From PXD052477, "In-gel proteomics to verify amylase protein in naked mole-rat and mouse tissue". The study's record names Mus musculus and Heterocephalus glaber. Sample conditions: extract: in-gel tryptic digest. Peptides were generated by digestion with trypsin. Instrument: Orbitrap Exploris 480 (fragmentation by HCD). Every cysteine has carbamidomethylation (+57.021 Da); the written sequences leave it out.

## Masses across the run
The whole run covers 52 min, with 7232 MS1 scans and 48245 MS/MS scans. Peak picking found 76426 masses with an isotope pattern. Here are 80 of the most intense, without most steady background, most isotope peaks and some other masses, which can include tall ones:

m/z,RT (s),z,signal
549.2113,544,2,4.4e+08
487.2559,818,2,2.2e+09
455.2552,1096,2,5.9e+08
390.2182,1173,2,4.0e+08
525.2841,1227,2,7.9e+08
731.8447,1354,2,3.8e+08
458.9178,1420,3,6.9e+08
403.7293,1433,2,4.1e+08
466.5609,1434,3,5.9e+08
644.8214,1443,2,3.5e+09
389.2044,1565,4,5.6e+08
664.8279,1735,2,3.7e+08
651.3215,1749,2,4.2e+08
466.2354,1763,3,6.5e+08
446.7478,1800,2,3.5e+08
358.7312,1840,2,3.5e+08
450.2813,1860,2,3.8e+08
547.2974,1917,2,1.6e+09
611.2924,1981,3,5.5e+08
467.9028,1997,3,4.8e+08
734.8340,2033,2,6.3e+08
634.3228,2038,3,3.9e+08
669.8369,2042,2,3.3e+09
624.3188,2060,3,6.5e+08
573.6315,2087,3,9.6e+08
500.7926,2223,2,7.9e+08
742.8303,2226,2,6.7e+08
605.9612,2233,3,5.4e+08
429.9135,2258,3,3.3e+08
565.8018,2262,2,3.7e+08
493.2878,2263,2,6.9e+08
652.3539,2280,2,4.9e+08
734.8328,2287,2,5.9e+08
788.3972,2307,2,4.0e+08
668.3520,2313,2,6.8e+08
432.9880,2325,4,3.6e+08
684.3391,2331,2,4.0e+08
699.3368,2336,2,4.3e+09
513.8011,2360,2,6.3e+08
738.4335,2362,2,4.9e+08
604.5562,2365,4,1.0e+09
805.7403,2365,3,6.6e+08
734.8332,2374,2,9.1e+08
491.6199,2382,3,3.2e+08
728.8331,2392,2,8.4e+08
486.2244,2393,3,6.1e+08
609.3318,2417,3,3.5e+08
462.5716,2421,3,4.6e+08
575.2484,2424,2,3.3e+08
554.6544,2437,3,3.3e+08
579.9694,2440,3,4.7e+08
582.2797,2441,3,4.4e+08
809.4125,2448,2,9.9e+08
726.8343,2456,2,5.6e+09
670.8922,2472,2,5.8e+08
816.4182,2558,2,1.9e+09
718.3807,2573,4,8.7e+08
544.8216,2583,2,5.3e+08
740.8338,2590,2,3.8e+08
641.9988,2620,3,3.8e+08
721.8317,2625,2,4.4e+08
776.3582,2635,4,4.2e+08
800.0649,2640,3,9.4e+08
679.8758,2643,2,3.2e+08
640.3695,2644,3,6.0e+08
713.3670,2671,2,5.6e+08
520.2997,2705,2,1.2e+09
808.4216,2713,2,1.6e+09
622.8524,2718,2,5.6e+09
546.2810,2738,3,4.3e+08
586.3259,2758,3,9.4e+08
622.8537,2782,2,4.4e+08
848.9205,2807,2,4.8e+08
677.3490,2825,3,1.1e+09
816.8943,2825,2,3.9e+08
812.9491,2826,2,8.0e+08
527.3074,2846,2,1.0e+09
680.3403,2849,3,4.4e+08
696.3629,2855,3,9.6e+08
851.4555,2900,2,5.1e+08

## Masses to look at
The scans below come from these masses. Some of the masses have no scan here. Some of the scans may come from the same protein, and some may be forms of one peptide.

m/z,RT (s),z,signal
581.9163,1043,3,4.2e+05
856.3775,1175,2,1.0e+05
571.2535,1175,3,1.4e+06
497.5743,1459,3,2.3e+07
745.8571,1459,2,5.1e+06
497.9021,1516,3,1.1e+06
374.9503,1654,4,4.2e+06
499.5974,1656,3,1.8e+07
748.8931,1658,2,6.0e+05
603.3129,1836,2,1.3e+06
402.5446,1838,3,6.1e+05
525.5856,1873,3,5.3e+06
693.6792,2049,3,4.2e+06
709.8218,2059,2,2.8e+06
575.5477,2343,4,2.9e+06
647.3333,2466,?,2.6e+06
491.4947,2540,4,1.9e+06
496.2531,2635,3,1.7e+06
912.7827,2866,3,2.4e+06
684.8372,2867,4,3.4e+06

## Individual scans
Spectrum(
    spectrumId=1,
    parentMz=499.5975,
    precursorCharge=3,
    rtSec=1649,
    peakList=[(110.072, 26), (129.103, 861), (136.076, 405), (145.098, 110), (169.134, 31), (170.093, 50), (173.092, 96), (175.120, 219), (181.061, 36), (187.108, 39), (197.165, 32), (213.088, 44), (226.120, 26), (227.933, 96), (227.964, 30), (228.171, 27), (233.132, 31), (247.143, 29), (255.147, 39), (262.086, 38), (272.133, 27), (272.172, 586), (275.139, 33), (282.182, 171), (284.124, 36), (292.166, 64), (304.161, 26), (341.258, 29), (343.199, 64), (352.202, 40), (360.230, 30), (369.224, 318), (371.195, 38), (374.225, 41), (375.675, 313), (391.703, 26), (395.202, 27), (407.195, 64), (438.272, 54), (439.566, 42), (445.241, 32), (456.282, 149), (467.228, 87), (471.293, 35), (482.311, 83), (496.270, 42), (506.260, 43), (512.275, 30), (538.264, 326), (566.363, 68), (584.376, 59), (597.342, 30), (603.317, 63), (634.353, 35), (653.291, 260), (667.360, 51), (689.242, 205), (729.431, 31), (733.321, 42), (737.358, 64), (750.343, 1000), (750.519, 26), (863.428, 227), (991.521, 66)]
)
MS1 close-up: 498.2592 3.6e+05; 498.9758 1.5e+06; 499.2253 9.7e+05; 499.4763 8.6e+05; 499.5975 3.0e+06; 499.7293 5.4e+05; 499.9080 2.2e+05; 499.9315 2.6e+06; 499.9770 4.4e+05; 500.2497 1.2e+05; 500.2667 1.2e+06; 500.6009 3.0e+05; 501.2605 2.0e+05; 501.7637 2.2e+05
Assignments: 136.08 (immonium Y) | 175.12 (y1) | 213.09 (PD internal) | 228.17 (VK internal) | 275.14 (b2-NH3) | 284.12 (PDA internal) | 292.17 (b2) | 304.16 (y2) | 341.26 (VKL internal) | 343.20 (KDV internal) | 374.23 (b6^2) | 375.68 (y6^2) | 407.20 (b3) | 445.24 (y11^3) | 456.28 (DVKL internal) | 467.23 (y3) | 471.29 (KDVK internal) | 496.27 (y8^2) | 506.26 (b4) | 538.26 (y4) | 603.32 (y10^2) | 634.35 (b5) | 653.29 (y5) | 667.36 (y11^2) | 729.43 (b6-H2O) | 733.32 (y6-NH3) | 750.34 (y6) | 863.43 (y7) | 991.52 (y8)
Peptide call: YKDVKLPDAYER
Est. probability: 0.99

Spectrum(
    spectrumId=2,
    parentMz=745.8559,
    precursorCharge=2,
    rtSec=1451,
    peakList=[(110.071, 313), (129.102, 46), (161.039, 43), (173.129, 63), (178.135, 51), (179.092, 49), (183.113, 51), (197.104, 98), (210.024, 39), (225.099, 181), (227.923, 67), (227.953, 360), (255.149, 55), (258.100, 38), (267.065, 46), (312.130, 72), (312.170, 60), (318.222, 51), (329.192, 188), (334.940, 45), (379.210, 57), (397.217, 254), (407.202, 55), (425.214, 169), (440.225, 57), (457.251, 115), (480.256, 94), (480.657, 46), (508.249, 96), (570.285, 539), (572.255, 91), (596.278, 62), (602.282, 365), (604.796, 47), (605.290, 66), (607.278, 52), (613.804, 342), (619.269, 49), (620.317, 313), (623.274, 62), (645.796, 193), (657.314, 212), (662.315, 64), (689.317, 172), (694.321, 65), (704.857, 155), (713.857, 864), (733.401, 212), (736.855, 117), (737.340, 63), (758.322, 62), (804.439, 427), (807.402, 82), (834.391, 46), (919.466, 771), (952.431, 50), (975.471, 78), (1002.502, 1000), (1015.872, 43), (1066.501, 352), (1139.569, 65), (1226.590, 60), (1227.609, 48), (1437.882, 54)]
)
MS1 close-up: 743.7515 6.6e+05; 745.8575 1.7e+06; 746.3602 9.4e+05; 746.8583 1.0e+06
Assignments: 110.07 (immonium H) | 173.13 (a2) | 183.11 (b2-H2O) | 197.10 (SH-CO internal) | 225.10 (SH internal) | 255.15 (y2-NH3) | 312.13 (SSH internal) | 312.17 (y3-NH3) | 329.19 (y3) | 397.22 (a4) | 407.20 (b4-H2O) | 425.21 (b4) | 440.23 (y4-NH3) | 457.25 (y4) | 508.25 (b5-CH4SO) | 570.29 (y10-CH4SO^2) | 572.26 (b5) | 602.28 (y10^2) | 613.80 (y11-CH4SO^2) | 620.32 (y5) | 645.80 (y11^2) | 657.31 (y12-CH4SO^2) | 689.32 (y12^2) | 694.32 (b7-CH4SO) | 713.86 (p-CH4SO^2) | 733.40 (y6) | 736.86 (p-H2O^2) | 737.34 (p-NH3^2) | 758.32 (b7) | 804.44 (y7) | 807.40 (b8-CH4SO) | 919.47 (y8) | 1002.50 (y9-CH4SO) | 1066.50 (y9) | 1139.57 (y10-CH4SO) | 1226.59 (y11-CH4SO)
Peptide call: LSSHM[Oxidation]DALYQGPR
Est. probability: 0.99

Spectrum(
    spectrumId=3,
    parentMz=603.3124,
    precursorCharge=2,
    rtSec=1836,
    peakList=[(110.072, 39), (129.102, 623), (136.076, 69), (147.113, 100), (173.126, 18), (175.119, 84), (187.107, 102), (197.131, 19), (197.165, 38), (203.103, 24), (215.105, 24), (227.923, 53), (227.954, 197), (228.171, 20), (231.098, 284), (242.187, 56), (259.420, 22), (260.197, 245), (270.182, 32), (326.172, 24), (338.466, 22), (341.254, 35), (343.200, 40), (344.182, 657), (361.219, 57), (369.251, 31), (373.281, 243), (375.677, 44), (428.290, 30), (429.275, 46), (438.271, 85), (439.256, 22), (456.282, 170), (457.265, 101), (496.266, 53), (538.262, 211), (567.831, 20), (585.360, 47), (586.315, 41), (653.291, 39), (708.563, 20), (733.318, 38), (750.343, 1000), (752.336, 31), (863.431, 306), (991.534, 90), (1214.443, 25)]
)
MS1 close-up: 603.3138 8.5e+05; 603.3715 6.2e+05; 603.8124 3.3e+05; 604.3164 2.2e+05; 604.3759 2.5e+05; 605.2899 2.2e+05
Relative to scan 1, this peptide measures about 291.16 Da lighter. Recurring here: scan 1's y1, y4, y5, y6, y6^2, y7, y8 and y8^2. Moved by the same mass: scan 1's b4 to 215.11 (b2 here), b5 to 343.20 (b3 here).
Assignments: 136.08 (immonium Y) | 175.12 (y1) | 187.11 (a2) | 215.11 (b2) | 228.17 (VK internal) | 242.19 (KL internal) | 326.17 (b3-NH3) | 341.25 (VKL internal) | 343.20 (b3) | 375.68 (y6^2) | 428.29 (a4) | 438.27 (b4-H2O) | 439.26 (b4-NH3) | 456.28 (b4) | 496.27 (y8^2) | 538.26 (y4) | 653.29 (y5) | 733.32 (y6-NH3) | 750.34 (y6) | 863.43 (y7) | 991.53 (y8)
Peptide call: DVKLPDAYER
Est. probability: 0.99

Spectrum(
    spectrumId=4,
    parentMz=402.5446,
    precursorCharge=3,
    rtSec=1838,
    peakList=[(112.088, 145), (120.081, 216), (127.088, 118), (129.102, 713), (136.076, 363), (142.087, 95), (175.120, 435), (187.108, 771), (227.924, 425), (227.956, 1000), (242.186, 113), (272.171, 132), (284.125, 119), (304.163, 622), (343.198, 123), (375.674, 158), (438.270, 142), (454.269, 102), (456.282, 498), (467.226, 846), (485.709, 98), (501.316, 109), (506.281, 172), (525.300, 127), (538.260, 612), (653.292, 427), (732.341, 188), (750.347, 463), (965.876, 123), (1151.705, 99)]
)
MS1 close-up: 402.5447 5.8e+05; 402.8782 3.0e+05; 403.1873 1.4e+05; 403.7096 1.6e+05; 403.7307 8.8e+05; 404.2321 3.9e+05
The same neutral mass as scan 3, at another charge and at about the same time. The peaks in common include scan 3's b3, b4, y1, y4, y5, y6 and y6^2.
Assignments: 112.09 (immonium R-NH3) | 136.08 (immonium Y) | 175.12 (y1) | 187.11 (a2) | 242.19 (KL internal) | 284.13 (PDA internal) | 304.16 (y2) | 343.20 (b3) | 375.67 (y6^2) | 438.27 (b4-H2O) | 454.27 (KLPD internal) | 456.28 (b4) | 467.23 (y3) | 538.26 (y4) | 653.29 (y5) | 732.34 (y6-H2O) | 750.35 (y6)
Peptide call: DVKLPDAYER
Est. probability: 0.99

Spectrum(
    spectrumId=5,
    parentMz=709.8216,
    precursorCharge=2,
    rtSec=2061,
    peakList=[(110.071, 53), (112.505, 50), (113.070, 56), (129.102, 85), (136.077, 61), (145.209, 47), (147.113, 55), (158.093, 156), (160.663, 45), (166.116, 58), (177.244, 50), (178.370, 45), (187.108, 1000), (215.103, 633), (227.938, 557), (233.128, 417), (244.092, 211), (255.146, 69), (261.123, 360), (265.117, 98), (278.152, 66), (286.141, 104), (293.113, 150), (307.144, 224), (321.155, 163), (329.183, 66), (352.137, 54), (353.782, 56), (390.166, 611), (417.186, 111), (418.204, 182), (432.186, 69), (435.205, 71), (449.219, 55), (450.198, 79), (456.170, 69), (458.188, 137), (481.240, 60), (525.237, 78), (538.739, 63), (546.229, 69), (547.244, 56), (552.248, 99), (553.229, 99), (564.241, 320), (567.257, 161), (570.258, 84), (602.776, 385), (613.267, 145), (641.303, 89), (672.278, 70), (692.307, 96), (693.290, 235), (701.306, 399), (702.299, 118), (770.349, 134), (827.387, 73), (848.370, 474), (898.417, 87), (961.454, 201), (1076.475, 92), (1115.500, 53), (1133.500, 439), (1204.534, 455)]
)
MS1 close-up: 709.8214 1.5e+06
Assignments: 110.07 (immonium H) | 129.10 (y1-H2O) | 147.11 (y1) | 187.11 (a2) | 215.10 (b2) | 244.09 (AGD internal) | 286.14 (b3) | 307.14 (y2) | 435.21 (y3) | 458.19 (b5) | 481.24 (y7^2) | 538.74 (y8^2) | 546.23 (y4-H2O) | 564.24 (y4) | 567.26 (y9^2) | 602.78 (y10^2) | 701.31 (y5) | 848.37 (y6) | 961.45 (y7) | 1076.48 (y8) | 1115.50 (y9-H2O) | 1133.50 (y9) | 1204.53 (y10)
Peptide call: DVAGDIFHEQCK
Est. probability: 0.99

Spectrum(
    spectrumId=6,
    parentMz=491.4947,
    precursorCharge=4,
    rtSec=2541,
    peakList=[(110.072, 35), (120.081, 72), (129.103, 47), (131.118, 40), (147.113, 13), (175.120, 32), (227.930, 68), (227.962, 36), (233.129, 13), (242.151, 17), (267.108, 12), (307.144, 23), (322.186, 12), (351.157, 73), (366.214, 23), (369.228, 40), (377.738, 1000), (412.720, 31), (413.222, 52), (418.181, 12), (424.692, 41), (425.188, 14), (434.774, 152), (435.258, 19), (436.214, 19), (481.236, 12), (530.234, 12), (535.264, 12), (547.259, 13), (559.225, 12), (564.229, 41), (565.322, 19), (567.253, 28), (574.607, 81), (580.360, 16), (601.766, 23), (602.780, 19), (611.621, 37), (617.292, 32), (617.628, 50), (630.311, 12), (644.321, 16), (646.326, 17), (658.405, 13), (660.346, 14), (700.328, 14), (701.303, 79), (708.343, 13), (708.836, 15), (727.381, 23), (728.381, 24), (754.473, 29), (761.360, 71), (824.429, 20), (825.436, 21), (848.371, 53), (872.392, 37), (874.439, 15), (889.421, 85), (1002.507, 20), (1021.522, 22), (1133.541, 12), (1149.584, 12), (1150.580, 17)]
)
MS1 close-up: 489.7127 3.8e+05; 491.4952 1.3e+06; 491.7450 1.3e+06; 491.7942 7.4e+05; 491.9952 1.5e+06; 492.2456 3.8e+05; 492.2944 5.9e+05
Compared with scan 5, this peptide measures about 544.32 Da heavier. Recurring here: that scan's y1, y2, y5, y6, y7^2, y9^2 and y10^2. Moved by the same mass: that scan's b5 to 1002.51 (b9 here).
Assignments: 110.07 (immonium H) | 120.08 (immonium F) | 129.10 (y1-H2O) | 147.11 (y1) | 242.15 (b2) | 307.14 (y2) | 351.16 (y5^2) | 418.18 (y3-NH3) | 424.69 (y6^2) | 481.24 (y7^2) | 530.23 (y8-NH3^2) | 567.25 (y9^2) | 574.61 (y14^3) | 602.78 (y10^2) | 617.29 (y15^3) | 617.63 (y15^3 isotope) | 660.35 (b5) | 701.30 (y5) | 848.37 (y6) | 1002.51 (b9)
Peptide call: LQFRDVAGDIFHEQCK
Est. probability: 0.99

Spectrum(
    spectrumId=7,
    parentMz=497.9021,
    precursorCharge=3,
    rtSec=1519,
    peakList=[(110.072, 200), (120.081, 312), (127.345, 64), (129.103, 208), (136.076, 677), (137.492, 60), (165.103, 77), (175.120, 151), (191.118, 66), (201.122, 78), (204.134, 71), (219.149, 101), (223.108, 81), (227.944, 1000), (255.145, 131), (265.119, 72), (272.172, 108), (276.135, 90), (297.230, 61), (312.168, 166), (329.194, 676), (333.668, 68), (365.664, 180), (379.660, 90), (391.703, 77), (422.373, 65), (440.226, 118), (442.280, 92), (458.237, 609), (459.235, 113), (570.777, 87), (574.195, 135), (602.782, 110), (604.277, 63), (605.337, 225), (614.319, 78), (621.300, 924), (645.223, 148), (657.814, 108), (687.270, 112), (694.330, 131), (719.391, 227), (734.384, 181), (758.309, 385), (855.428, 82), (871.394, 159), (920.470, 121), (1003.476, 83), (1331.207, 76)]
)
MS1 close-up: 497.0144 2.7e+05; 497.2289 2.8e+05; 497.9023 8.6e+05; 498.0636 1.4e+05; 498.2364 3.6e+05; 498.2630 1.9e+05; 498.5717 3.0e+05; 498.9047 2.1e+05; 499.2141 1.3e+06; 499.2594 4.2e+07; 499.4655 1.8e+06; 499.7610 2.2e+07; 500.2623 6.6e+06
Relative to scan 2, this peptide measures about 0.99 Da heavier. The peaks in common include scan 2's b7 and y3. Shifted by that mass, divided by the ion's charge: that scan's y4 to 458.24, y5 to 621.30, y6 to 734.38, y10^2 to 602.78.
Assignments: 110.07 (immonium H) | 136.08 (immonium Y) | 165.10 (y3^2) | 175.12 (y1) | 201.12 (b2) | 255.15 (y2-NH3) | 272.17 (y2) | 312.17 (y3-NH3) | 329.19 (y3) | 379.66 (b7^2) | 440.23 (y4-H2O) | 458.24 (y4) | 570.78 (y10-CH4SO^2) | 602.78 (y10^2) | 604.28 (y5-NH3) | 621.30 (y5) | 687.27 (b6) | 734.38 (y6) | 758.31 (b7) | 871.39 (b8)
Peptide call: LSSHM[Oxidation]DALYQ[Deamidated]GPR
Est. probability: 0.98

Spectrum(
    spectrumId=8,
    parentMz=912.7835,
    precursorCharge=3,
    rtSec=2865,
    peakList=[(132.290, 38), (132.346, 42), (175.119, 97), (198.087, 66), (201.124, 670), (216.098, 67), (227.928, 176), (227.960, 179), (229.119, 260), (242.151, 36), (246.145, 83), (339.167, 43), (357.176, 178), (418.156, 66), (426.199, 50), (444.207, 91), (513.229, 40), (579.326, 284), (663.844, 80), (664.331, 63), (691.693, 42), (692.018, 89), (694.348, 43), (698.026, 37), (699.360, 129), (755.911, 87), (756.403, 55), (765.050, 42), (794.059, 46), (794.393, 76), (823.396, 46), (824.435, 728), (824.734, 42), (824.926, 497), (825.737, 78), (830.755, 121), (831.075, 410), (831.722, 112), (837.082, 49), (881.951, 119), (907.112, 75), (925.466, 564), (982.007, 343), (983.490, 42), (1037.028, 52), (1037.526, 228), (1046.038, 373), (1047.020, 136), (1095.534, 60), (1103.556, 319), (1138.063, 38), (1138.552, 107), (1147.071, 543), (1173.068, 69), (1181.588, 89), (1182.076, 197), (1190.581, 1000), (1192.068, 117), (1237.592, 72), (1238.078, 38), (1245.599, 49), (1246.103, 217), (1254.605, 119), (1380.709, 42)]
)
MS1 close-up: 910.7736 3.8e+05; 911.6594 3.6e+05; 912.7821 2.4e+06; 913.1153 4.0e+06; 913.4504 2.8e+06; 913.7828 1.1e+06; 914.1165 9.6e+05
Assignments: 175.12 (y1) | 198.09 (QS-H2O internal) | 201.12 (a2) | 216.10 (QS internal) | 229.12 (b2) | 242.15 (LQ internal) | 339.17 (b3-H2O) | 357.18 (b3) | 418.16 (QSSD internal) | 426.20 (b4-H2O) | 444.21 (b4) | 513.23 (b5-H2O) | 579.33 (y4) | 663.84 (y10^2) | 694.35 (y5) | 699.36 (y11^2) | 755.91 (y12^2) | 794.06 (y20^3) | 794.39 (y20^3 isotope) | 823.40 (y6) | 824.44 (y13^2) | 881.95 (y14^2) | 907.11 (p-NH3^3) | 925.47 (y15^2) | 982.01 (y16^2) | 1037.03 (y17-H2O^2) | 1037.53 (y17-NH3^2) | 1046.04 (y17^2) | 1103.56 (y18^2) | 1138.06 (y19-H2O^2) | 1138.55 (y19-NH3^2) | 1147.07 (y19^2) | 1181.59 (y20-H2O^2) | 1182.08 (y20-NH3^2) | 1190.58 (y20^2) | 1245.60 (y21-H2O^2) | 1246.10 (y21-NH3^2) | 1254.61 (y21^2)
Peptide call: DLQSSDQLSDHIASLFREDQIYR
Est. probability: 0.99

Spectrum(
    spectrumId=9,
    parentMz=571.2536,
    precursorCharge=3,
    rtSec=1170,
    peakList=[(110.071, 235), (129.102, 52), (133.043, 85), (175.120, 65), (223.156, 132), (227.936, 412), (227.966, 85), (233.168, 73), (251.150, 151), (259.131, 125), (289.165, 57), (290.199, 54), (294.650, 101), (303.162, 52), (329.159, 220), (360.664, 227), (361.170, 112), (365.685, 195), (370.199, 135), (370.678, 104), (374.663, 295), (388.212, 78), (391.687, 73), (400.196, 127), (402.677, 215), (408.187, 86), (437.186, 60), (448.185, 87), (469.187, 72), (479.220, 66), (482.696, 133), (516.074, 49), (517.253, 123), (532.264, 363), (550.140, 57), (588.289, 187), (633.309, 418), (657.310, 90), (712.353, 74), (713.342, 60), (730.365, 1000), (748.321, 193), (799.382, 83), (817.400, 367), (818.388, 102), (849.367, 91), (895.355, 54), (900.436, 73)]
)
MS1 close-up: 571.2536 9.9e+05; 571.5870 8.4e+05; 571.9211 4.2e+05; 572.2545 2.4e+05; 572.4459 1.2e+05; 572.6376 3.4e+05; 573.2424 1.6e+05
Assignments: 110.07 (immonium H) | 133.04 (immonium C(cam)) | 175.12 (y1) | 223.16 (a2) | 251.15 (b2) | 259.13 (b4^2) | 289.17 (y2) | 294.65 (b5^2) | 365.69 (y6^2) | 370.20 (b3-H2O) | 374.66 (b6^2) | 388.21 (b3) | 400.20 (y7-H2O^2) | 448.19 (b7^2) | 482.70 (b8-H2O^2) | 517.25 (b4) | 532.26 (y4) | 588.29 (b5) | 633.31 (y5) | 712.35 (y6-H2O) | 713.34 (y6-NH3) | 730.37 (y6) | 748.32 (b6) | 799.38 (y7-H2O) | 817.40 (y7) | 895.36 (b7) | 900.44 (y8-CH4SO)
Peptide call: HIHEACM[Oxidation]SPTGWNR
Est. probability: 0.99

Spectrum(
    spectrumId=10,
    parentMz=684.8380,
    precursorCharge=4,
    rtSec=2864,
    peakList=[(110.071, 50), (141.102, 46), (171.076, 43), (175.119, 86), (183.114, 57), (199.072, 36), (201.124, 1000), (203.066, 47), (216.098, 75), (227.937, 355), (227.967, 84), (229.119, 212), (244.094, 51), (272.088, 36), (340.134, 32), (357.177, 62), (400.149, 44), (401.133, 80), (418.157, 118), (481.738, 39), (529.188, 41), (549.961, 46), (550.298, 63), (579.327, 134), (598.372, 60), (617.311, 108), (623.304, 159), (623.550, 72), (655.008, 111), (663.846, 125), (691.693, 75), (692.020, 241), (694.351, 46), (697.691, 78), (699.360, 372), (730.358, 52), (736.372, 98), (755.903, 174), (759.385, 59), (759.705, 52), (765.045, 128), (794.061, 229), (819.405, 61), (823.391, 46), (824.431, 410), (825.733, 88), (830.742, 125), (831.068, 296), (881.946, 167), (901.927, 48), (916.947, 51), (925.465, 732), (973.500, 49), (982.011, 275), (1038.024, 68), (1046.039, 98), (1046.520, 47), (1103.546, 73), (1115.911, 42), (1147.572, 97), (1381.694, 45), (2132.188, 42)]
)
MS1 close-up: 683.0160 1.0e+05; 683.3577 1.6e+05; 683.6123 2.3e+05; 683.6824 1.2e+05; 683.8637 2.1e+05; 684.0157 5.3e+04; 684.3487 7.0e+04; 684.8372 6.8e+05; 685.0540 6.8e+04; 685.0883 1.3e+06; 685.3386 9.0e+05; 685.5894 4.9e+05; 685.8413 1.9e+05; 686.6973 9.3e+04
Same neutral mass as scan 8, in a different charge state and at about the same time. Recurring here: scan 8's y12^2, y13^2, y14^2, y15^2, y16^2, y17^2, y18^2 and y20^3.
Assignments: 110.07 (immonium H) | 175.12 (y1) | 201.12 (a2) | 203.07 (SD internal) | 216.10 (QS internal) | 229.12 (b2) | 244.09 (DQ internal) | 357.18 (b3) | 418.16 (QSSD internal) | 481.74 (y7-NH3^2) | 549.96 (y13^3) | 550.30 (y13^3 isotope) | 579.33 (y4) | 617.31 (y15^3) | 655.01 (y16^3) | 663.85 (y10^2) | 694.35 (y5) | 697.69 (y17^3) | 699.36 (y11^2) | 755.90 (y12^2) | 765.05 (y19^3) | 794.06 (y20^3) | 823.39 (y6) | 824.43 (y13^2) | 881.95 (y14^2) | 916.95 (y15-NH3^2) | 925.47 (y15^2) | 973.50 (y16-NH3^2) | 982.01 (y16^2) | 1046.04 (y17^2) | 1103.55 (y18^2)
Peptide call: DLQSSDQLSDHIASLFREDQIYR
Est. probability: 0.99

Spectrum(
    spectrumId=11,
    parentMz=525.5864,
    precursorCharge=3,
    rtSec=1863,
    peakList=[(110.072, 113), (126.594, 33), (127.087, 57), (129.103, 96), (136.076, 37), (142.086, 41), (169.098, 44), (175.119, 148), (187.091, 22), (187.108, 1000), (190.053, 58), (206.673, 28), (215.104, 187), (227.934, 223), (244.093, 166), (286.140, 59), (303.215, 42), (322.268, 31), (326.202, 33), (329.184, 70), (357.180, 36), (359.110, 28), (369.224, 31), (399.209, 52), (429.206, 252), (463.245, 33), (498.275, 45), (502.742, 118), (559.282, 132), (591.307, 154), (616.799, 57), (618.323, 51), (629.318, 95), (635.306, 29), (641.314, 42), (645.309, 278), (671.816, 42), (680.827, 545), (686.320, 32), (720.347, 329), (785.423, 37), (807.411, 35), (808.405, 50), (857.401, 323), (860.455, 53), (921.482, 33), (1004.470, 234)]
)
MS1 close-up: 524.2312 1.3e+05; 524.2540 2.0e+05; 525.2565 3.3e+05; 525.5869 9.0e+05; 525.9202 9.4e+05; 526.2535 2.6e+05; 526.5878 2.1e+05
Against scan 5, the neutral mass is about 156.11 Da heavier. The peaks in common include that scan's b2 and b3. Moved by the same mass: that scan's y1 to 303.22 (y2 here), y2 to 463.25 (y3 here), y3 to 591.31 (y4 here), y4 to 720.35 (y5 here), y5 to 857.40 (y6 here).
Assignments: 110.07 (immonium H) | 175.12 (y1) | 187.11 (a2) | 215.10 (b2) | 244.09 (AGD internal) | 286.14 (b3) | 303.22 (y2) | 357.18 (AGDI internal) | 429.21 (y6^2) | 463.25 (y3) | 502.74 (y7^2) | 559.28 (y8^2) | 591.31 (y4) | 616.80 (y9^2) | 645.31 (y10^2) | 671.82 (y11-H2O^2) | 680.83 (y11^2) | 720.35 (y5) | 857.40 (y6) | 1004.47 (y7)
Peptide call: DVAGDIFHEQCKR
Est. probability: 0.99

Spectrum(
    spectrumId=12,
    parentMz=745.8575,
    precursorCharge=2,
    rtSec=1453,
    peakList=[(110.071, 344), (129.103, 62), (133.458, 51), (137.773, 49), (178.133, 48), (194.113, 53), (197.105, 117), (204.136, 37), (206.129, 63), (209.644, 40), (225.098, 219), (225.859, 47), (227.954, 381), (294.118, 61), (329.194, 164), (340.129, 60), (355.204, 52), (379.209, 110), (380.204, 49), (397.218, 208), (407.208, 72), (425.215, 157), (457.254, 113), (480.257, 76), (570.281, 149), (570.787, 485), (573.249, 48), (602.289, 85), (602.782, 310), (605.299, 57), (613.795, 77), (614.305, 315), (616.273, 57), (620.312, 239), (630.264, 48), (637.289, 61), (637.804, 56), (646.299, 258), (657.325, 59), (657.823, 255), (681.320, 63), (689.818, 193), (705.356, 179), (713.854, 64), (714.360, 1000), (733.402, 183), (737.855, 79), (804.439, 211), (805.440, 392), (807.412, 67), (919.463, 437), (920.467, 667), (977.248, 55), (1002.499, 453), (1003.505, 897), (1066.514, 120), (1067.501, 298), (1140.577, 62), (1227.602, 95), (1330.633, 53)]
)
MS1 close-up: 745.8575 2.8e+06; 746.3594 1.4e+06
Same precursor as scan 2 and at about the same time. Recurring here: that scan's b4, y3, y4, y5, y6, y7, y8 and y10^2.
Assignments: 110.07 (immonium H) | 329.19 (y3) | 397.22 (a4) | 407.21 (b4-H2O) | 425.22 (b4) | 457.25 (y4) | 570.28 (y10-CH4SO^2) | 573.25 (b10-NH3^2) | 602.29 (y10^2) | 620.31 (y5) | 637.29 (y11-NH3^2) | 713.85 (p-CH4SO^2) | 733.40 (y6) | 804.44 (y7) | 919.46 (y8) | 1002.50 (y9-CH4SO)
Peptide call: LSSHM[Oxidation]DALYQGPR
Est. probability: 0.99

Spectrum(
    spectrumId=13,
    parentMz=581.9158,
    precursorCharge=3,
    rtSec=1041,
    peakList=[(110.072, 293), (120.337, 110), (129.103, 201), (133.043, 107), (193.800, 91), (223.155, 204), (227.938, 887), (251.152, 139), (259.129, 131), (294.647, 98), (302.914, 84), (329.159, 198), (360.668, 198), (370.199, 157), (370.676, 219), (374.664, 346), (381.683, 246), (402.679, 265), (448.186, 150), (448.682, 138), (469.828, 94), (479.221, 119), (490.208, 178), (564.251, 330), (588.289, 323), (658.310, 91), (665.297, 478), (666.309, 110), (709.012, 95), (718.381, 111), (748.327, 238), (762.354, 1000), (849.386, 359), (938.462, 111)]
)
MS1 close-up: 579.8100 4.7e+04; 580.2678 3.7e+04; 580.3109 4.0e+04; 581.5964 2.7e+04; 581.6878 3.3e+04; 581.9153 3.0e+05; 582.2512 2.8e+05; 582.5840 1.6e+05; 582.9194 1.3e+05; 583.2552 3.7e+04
Relative to scan 9, the neutral mass is about 31.99 Da heavier. The peaks in common include scan 9's b2, b4^2, b5, b5^2, b6, b6^2 and b7^2. Moved by the same mass, divided by the ion's charge: scan 9's y4 to 564.25, y5 to 665.30, y6 to 762.35, y6^2 to 381.68, y7 to 849.39.
Assignments: 110.07 (immonium H) | 133.04 (immonium C(cam)) | 223.16 (a2) | 251.15 (b2) | 259.13 (b4^2) | 294.65 (b5^2) | 370.20 (b3-H2O) | 374.66 (b6^2) | 381.68 (y6^2) | 448.19 (b7^2) | 490.21 (y3-NH3) | 564.25 (y4) | 588.29 (b5) | 665.30 (y5) | 748.33 (b6) | 762.35 (y6) | 849.39 (y7)
Peptide call: HIHEACM[Oxidation]SPTGW[Dioxidation]NR
Est. probability: 0.85
Also possible: none of these 0.15

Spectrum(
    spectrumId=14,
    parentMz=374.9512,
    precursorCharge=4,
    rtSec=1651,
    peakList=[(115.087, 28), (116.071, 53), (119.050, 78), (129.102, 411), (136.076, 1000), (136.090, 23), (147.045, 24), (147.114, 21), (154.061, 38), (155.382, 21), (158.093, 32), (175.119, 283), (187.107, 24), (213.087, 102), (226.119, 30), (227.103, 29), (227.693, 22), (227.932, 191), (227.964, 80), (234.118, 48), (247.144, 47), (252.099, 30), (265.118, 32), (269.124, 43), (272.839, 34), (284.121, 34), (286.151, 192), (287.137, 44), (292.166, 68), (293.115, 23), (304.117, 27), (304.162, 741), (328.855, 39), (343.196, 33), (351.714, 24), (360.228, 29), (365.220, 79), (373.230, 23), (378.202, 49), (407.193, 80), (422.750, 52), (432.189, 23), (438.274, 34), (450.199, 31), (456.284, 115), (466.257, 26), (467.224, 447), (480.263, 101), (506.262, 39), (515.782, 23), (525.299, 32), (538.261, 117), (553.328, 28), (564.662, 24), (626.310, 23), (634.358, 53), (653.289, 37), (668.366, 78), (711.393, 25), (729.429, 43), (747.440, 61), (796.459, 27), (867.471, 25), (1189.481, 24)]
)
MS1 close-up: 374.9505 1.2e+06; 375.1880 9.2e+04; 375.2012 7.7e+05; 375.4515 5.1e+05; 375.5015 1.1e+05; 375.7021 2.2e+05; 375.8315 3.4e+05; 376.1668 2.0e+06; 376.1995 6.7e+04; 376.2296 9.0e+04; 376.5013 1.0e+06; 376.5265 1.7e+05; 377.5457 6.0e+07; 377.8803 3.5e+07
Same neutral mass as scan 1, at another charge and at about the same time. Recurring here: scan 1's b3, b4, b5, y1, y2, y3, y4 and y5.
Assignments: 136.08 (immonium Y) | 158.09 (y1-NH3) | 175.12 (y1) | 213.09 (PD internal) | 234.12 (y3^2) | 265.12 (YE-CO internal) | 286.15 (y2-H2O) | 287.14 (y2-NH3) | 292.17 (b2) | 293.12 (YE internal) | 304.16 (y2) | 343.20 (KDV internal) | 365.22 (b6-H2O^2) | 407.19 (b3) | 422.75 (b7^2) | 450.20 (y3-NH3) | 456.28 (DVKL internal) | 467.22 (y3) | 480.26 (b8^2) | 506.26 (b4) | 515.78 (b9^2) | 538.26 (y4) | 634.36 (b5) | 653.29 (y5) | 729.43 (b6-H2O) | 747.44 (b6)
Peptide call: YKDVKLPDAYER
Est. probability: 0.98

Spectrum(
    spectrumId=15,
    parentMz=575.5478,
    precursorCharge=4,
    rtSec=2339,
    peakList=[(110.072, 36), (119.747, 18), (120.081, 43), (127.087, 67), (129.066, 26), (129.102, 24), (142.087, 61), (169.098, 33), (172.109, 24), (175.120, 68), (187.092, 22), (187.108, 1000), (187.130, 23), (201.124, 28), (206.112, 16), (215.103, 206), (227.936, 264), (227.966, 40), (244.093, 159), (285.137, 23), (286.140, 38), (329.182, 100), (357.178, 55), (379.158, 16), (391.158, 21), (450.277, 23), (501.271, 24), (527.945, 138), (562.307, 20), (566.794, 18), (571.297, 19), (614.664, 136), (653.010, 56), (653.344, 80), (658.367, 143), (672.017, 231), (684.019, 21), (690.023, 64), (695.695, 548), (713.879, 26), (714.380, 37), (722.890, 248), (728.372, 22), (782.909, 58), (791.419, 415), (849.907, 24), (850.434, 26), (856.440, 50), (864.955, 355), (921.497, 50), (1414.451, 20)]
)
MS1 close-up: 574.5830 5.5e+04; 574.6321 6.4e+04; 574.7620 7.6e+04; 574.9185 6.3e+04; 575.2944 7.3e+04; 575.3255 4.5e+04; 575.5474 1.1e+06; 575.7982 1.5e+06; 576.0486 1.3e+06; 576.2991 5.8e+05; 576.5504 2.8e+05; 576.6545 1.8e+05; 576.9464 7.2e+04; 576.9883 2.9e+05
Compared with scan 11, the neutral mass is about 724.42 Da heavier. The peaks in common include scan 11's b2, b3 and y1. Shifted by that mass, divided by the ion's charge: scan 11's y6^2 to 791.42 (y12^2 here), y7^2 to 864.96 (y13^2 here), y8^2 to 921.50 (y14^2 here).
Assignments: 110.07 (immonium H) | 120.08 (immonium F) | 129.07 (AG internal) | 175.12 (y1) | 187.11 (a2) | 215.10 (b2) | 244.09 (NE internal) | 285.14 (FH internal) | 286.14 (b3) | 357.18 (NEL internal) | 450.28 (y7^2) | 527.95 (y12^3) | 614.66 (y14^3) | 653.01 (y15^3) | 653.34 (y15^3 isotope) | 658.37 (y10^2) | 672.02 (y16^3) | 695.70 (y17^3) | 713.88 (y11-H2O^2) | 714.38 (y11-NH3^2) | 722.89 (y11^2) | 782.91 (y12-NH3^2) | 791.42 (y12^2) | 856.44 (y13-NH3^2) | 864.96 (y13^2) | 921.50 (y14^2)
Peptide call: DVAGDIFHEQCKRNELVIR
Est. probability: 0.99

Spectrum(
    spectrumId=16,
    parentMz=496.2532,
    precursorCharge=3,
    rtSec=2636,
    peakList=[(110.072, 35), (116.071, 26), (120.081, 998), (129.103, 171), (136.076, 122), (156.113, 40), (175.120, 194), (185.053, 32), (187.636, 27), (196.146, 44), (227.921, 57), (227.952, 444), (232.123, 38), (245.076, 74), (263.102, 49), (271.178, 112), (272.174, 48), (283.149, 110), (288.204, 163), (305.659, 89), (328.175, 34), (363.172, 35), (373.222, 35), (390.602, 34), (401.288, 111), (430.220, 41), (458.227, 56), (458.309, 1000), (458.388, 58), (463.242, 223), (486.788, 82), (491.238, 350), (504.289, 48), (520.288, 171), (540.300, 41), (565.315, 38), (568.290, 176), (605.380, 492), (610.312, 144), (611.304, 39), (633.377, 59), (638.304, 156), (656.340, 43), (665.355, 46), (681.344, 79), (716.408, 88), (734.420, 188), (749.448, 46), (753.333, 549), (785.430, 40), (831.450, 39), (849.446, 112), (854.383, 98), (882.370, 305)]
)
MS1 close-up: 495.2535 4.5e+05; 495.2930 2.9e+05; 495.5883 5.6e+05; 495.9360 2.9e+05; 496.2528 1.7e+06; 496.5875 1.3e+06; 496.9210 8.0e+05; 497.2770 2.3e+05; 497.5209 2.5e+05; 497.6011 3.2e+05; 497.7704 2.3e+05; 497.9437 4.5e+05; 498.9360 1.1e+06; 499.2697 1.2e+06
Assignments: 120.08 (immonium F) | 136.08 (immonium Y) | 175.12 (y1) | 245.08 (DE internal) | 263.10 (FD internal) | 271.18 (y2-NH3) | 288.20 (y2) | 328.18 (b4) | 401.29 (y3) | 458.31 (y4) | 463.24 (a5) | 491.24 (b5) | 605.38 (y5) | 610.31 (a6) | 638.30 (b6) | 716.41 (y6-H2O) | 734.42 (y6) | 753.33 (b7) | 849.45 (y7) | 854.38 (a8) | 882.37 (b8)
Peptide call: GRGGYFDEFGIIR
Est. probability: 0.99

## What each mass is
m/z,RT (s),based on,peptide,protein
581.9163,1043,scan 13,HIHEACM[Oxidation]SPTGW[Dioxidation]NR,G6pd
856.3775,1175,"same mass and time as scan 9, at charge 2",HIHEACM[Oxidation]SPTGWNR,G6pd
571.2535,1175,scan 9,HIHEACM[Oxidation]SPTGWNR,G6pd
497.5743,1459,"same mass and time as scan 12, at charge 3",LSSHM[Oxidation]DALYQGPR,G6pd
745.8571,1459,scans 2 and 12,LSSHM[Oxidation]DALYQGPR,G6pd
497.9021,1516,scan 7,LSSHM[Oxidation]DALYQ[Deamidated]GPR,G6pd
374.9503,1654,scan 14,YKDVKLPDAYER,G6pd
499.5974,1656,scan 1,YKDVKLPDAYER,G6pd
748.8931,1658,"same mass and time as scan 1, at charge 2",YKDVKLPDAYER,G6pd
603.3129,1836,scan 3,DVKLPDAYER,G6pd
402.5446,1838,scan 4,DVKLPDAYER,G6pd
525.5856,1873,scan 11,DVAGDIFHEQCKR,G6pd
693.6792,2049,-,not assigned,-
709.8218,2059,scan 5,DVAGDIFHEQCK,G6pd
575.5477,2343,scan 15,DVAGDIFHEQCKRNELVIR,G6pd
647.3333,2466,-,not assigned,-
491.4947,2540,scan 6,LQFRDVAGDIFHEQCK,G6pd
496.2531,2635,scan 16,GRGGYFDEFGIIR,G6pd (or a close relative)
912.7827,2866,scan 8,DLQSSDQLSDHIASLFREDQIYR,G6pd
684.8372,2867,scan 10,DLQSSDQLSDHIASLFREDQIYR,G6pd

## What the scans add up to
- Scans 1, 2, 3, 4, 5, 6, 7, 8, 9, 10, 11, 12, 13, 14, 15 and 16: 10 peptides of Glucose-6-phosphate 1-dehydrogenase (G6pd, A0AAX6SHE7, Heterocephalus glaber). These scans cover residues 152-164, 184-197, 207-229, 276-288, 402-424 and 459-470 of its 546 residues. 1 of the peptides could also come from a close relative.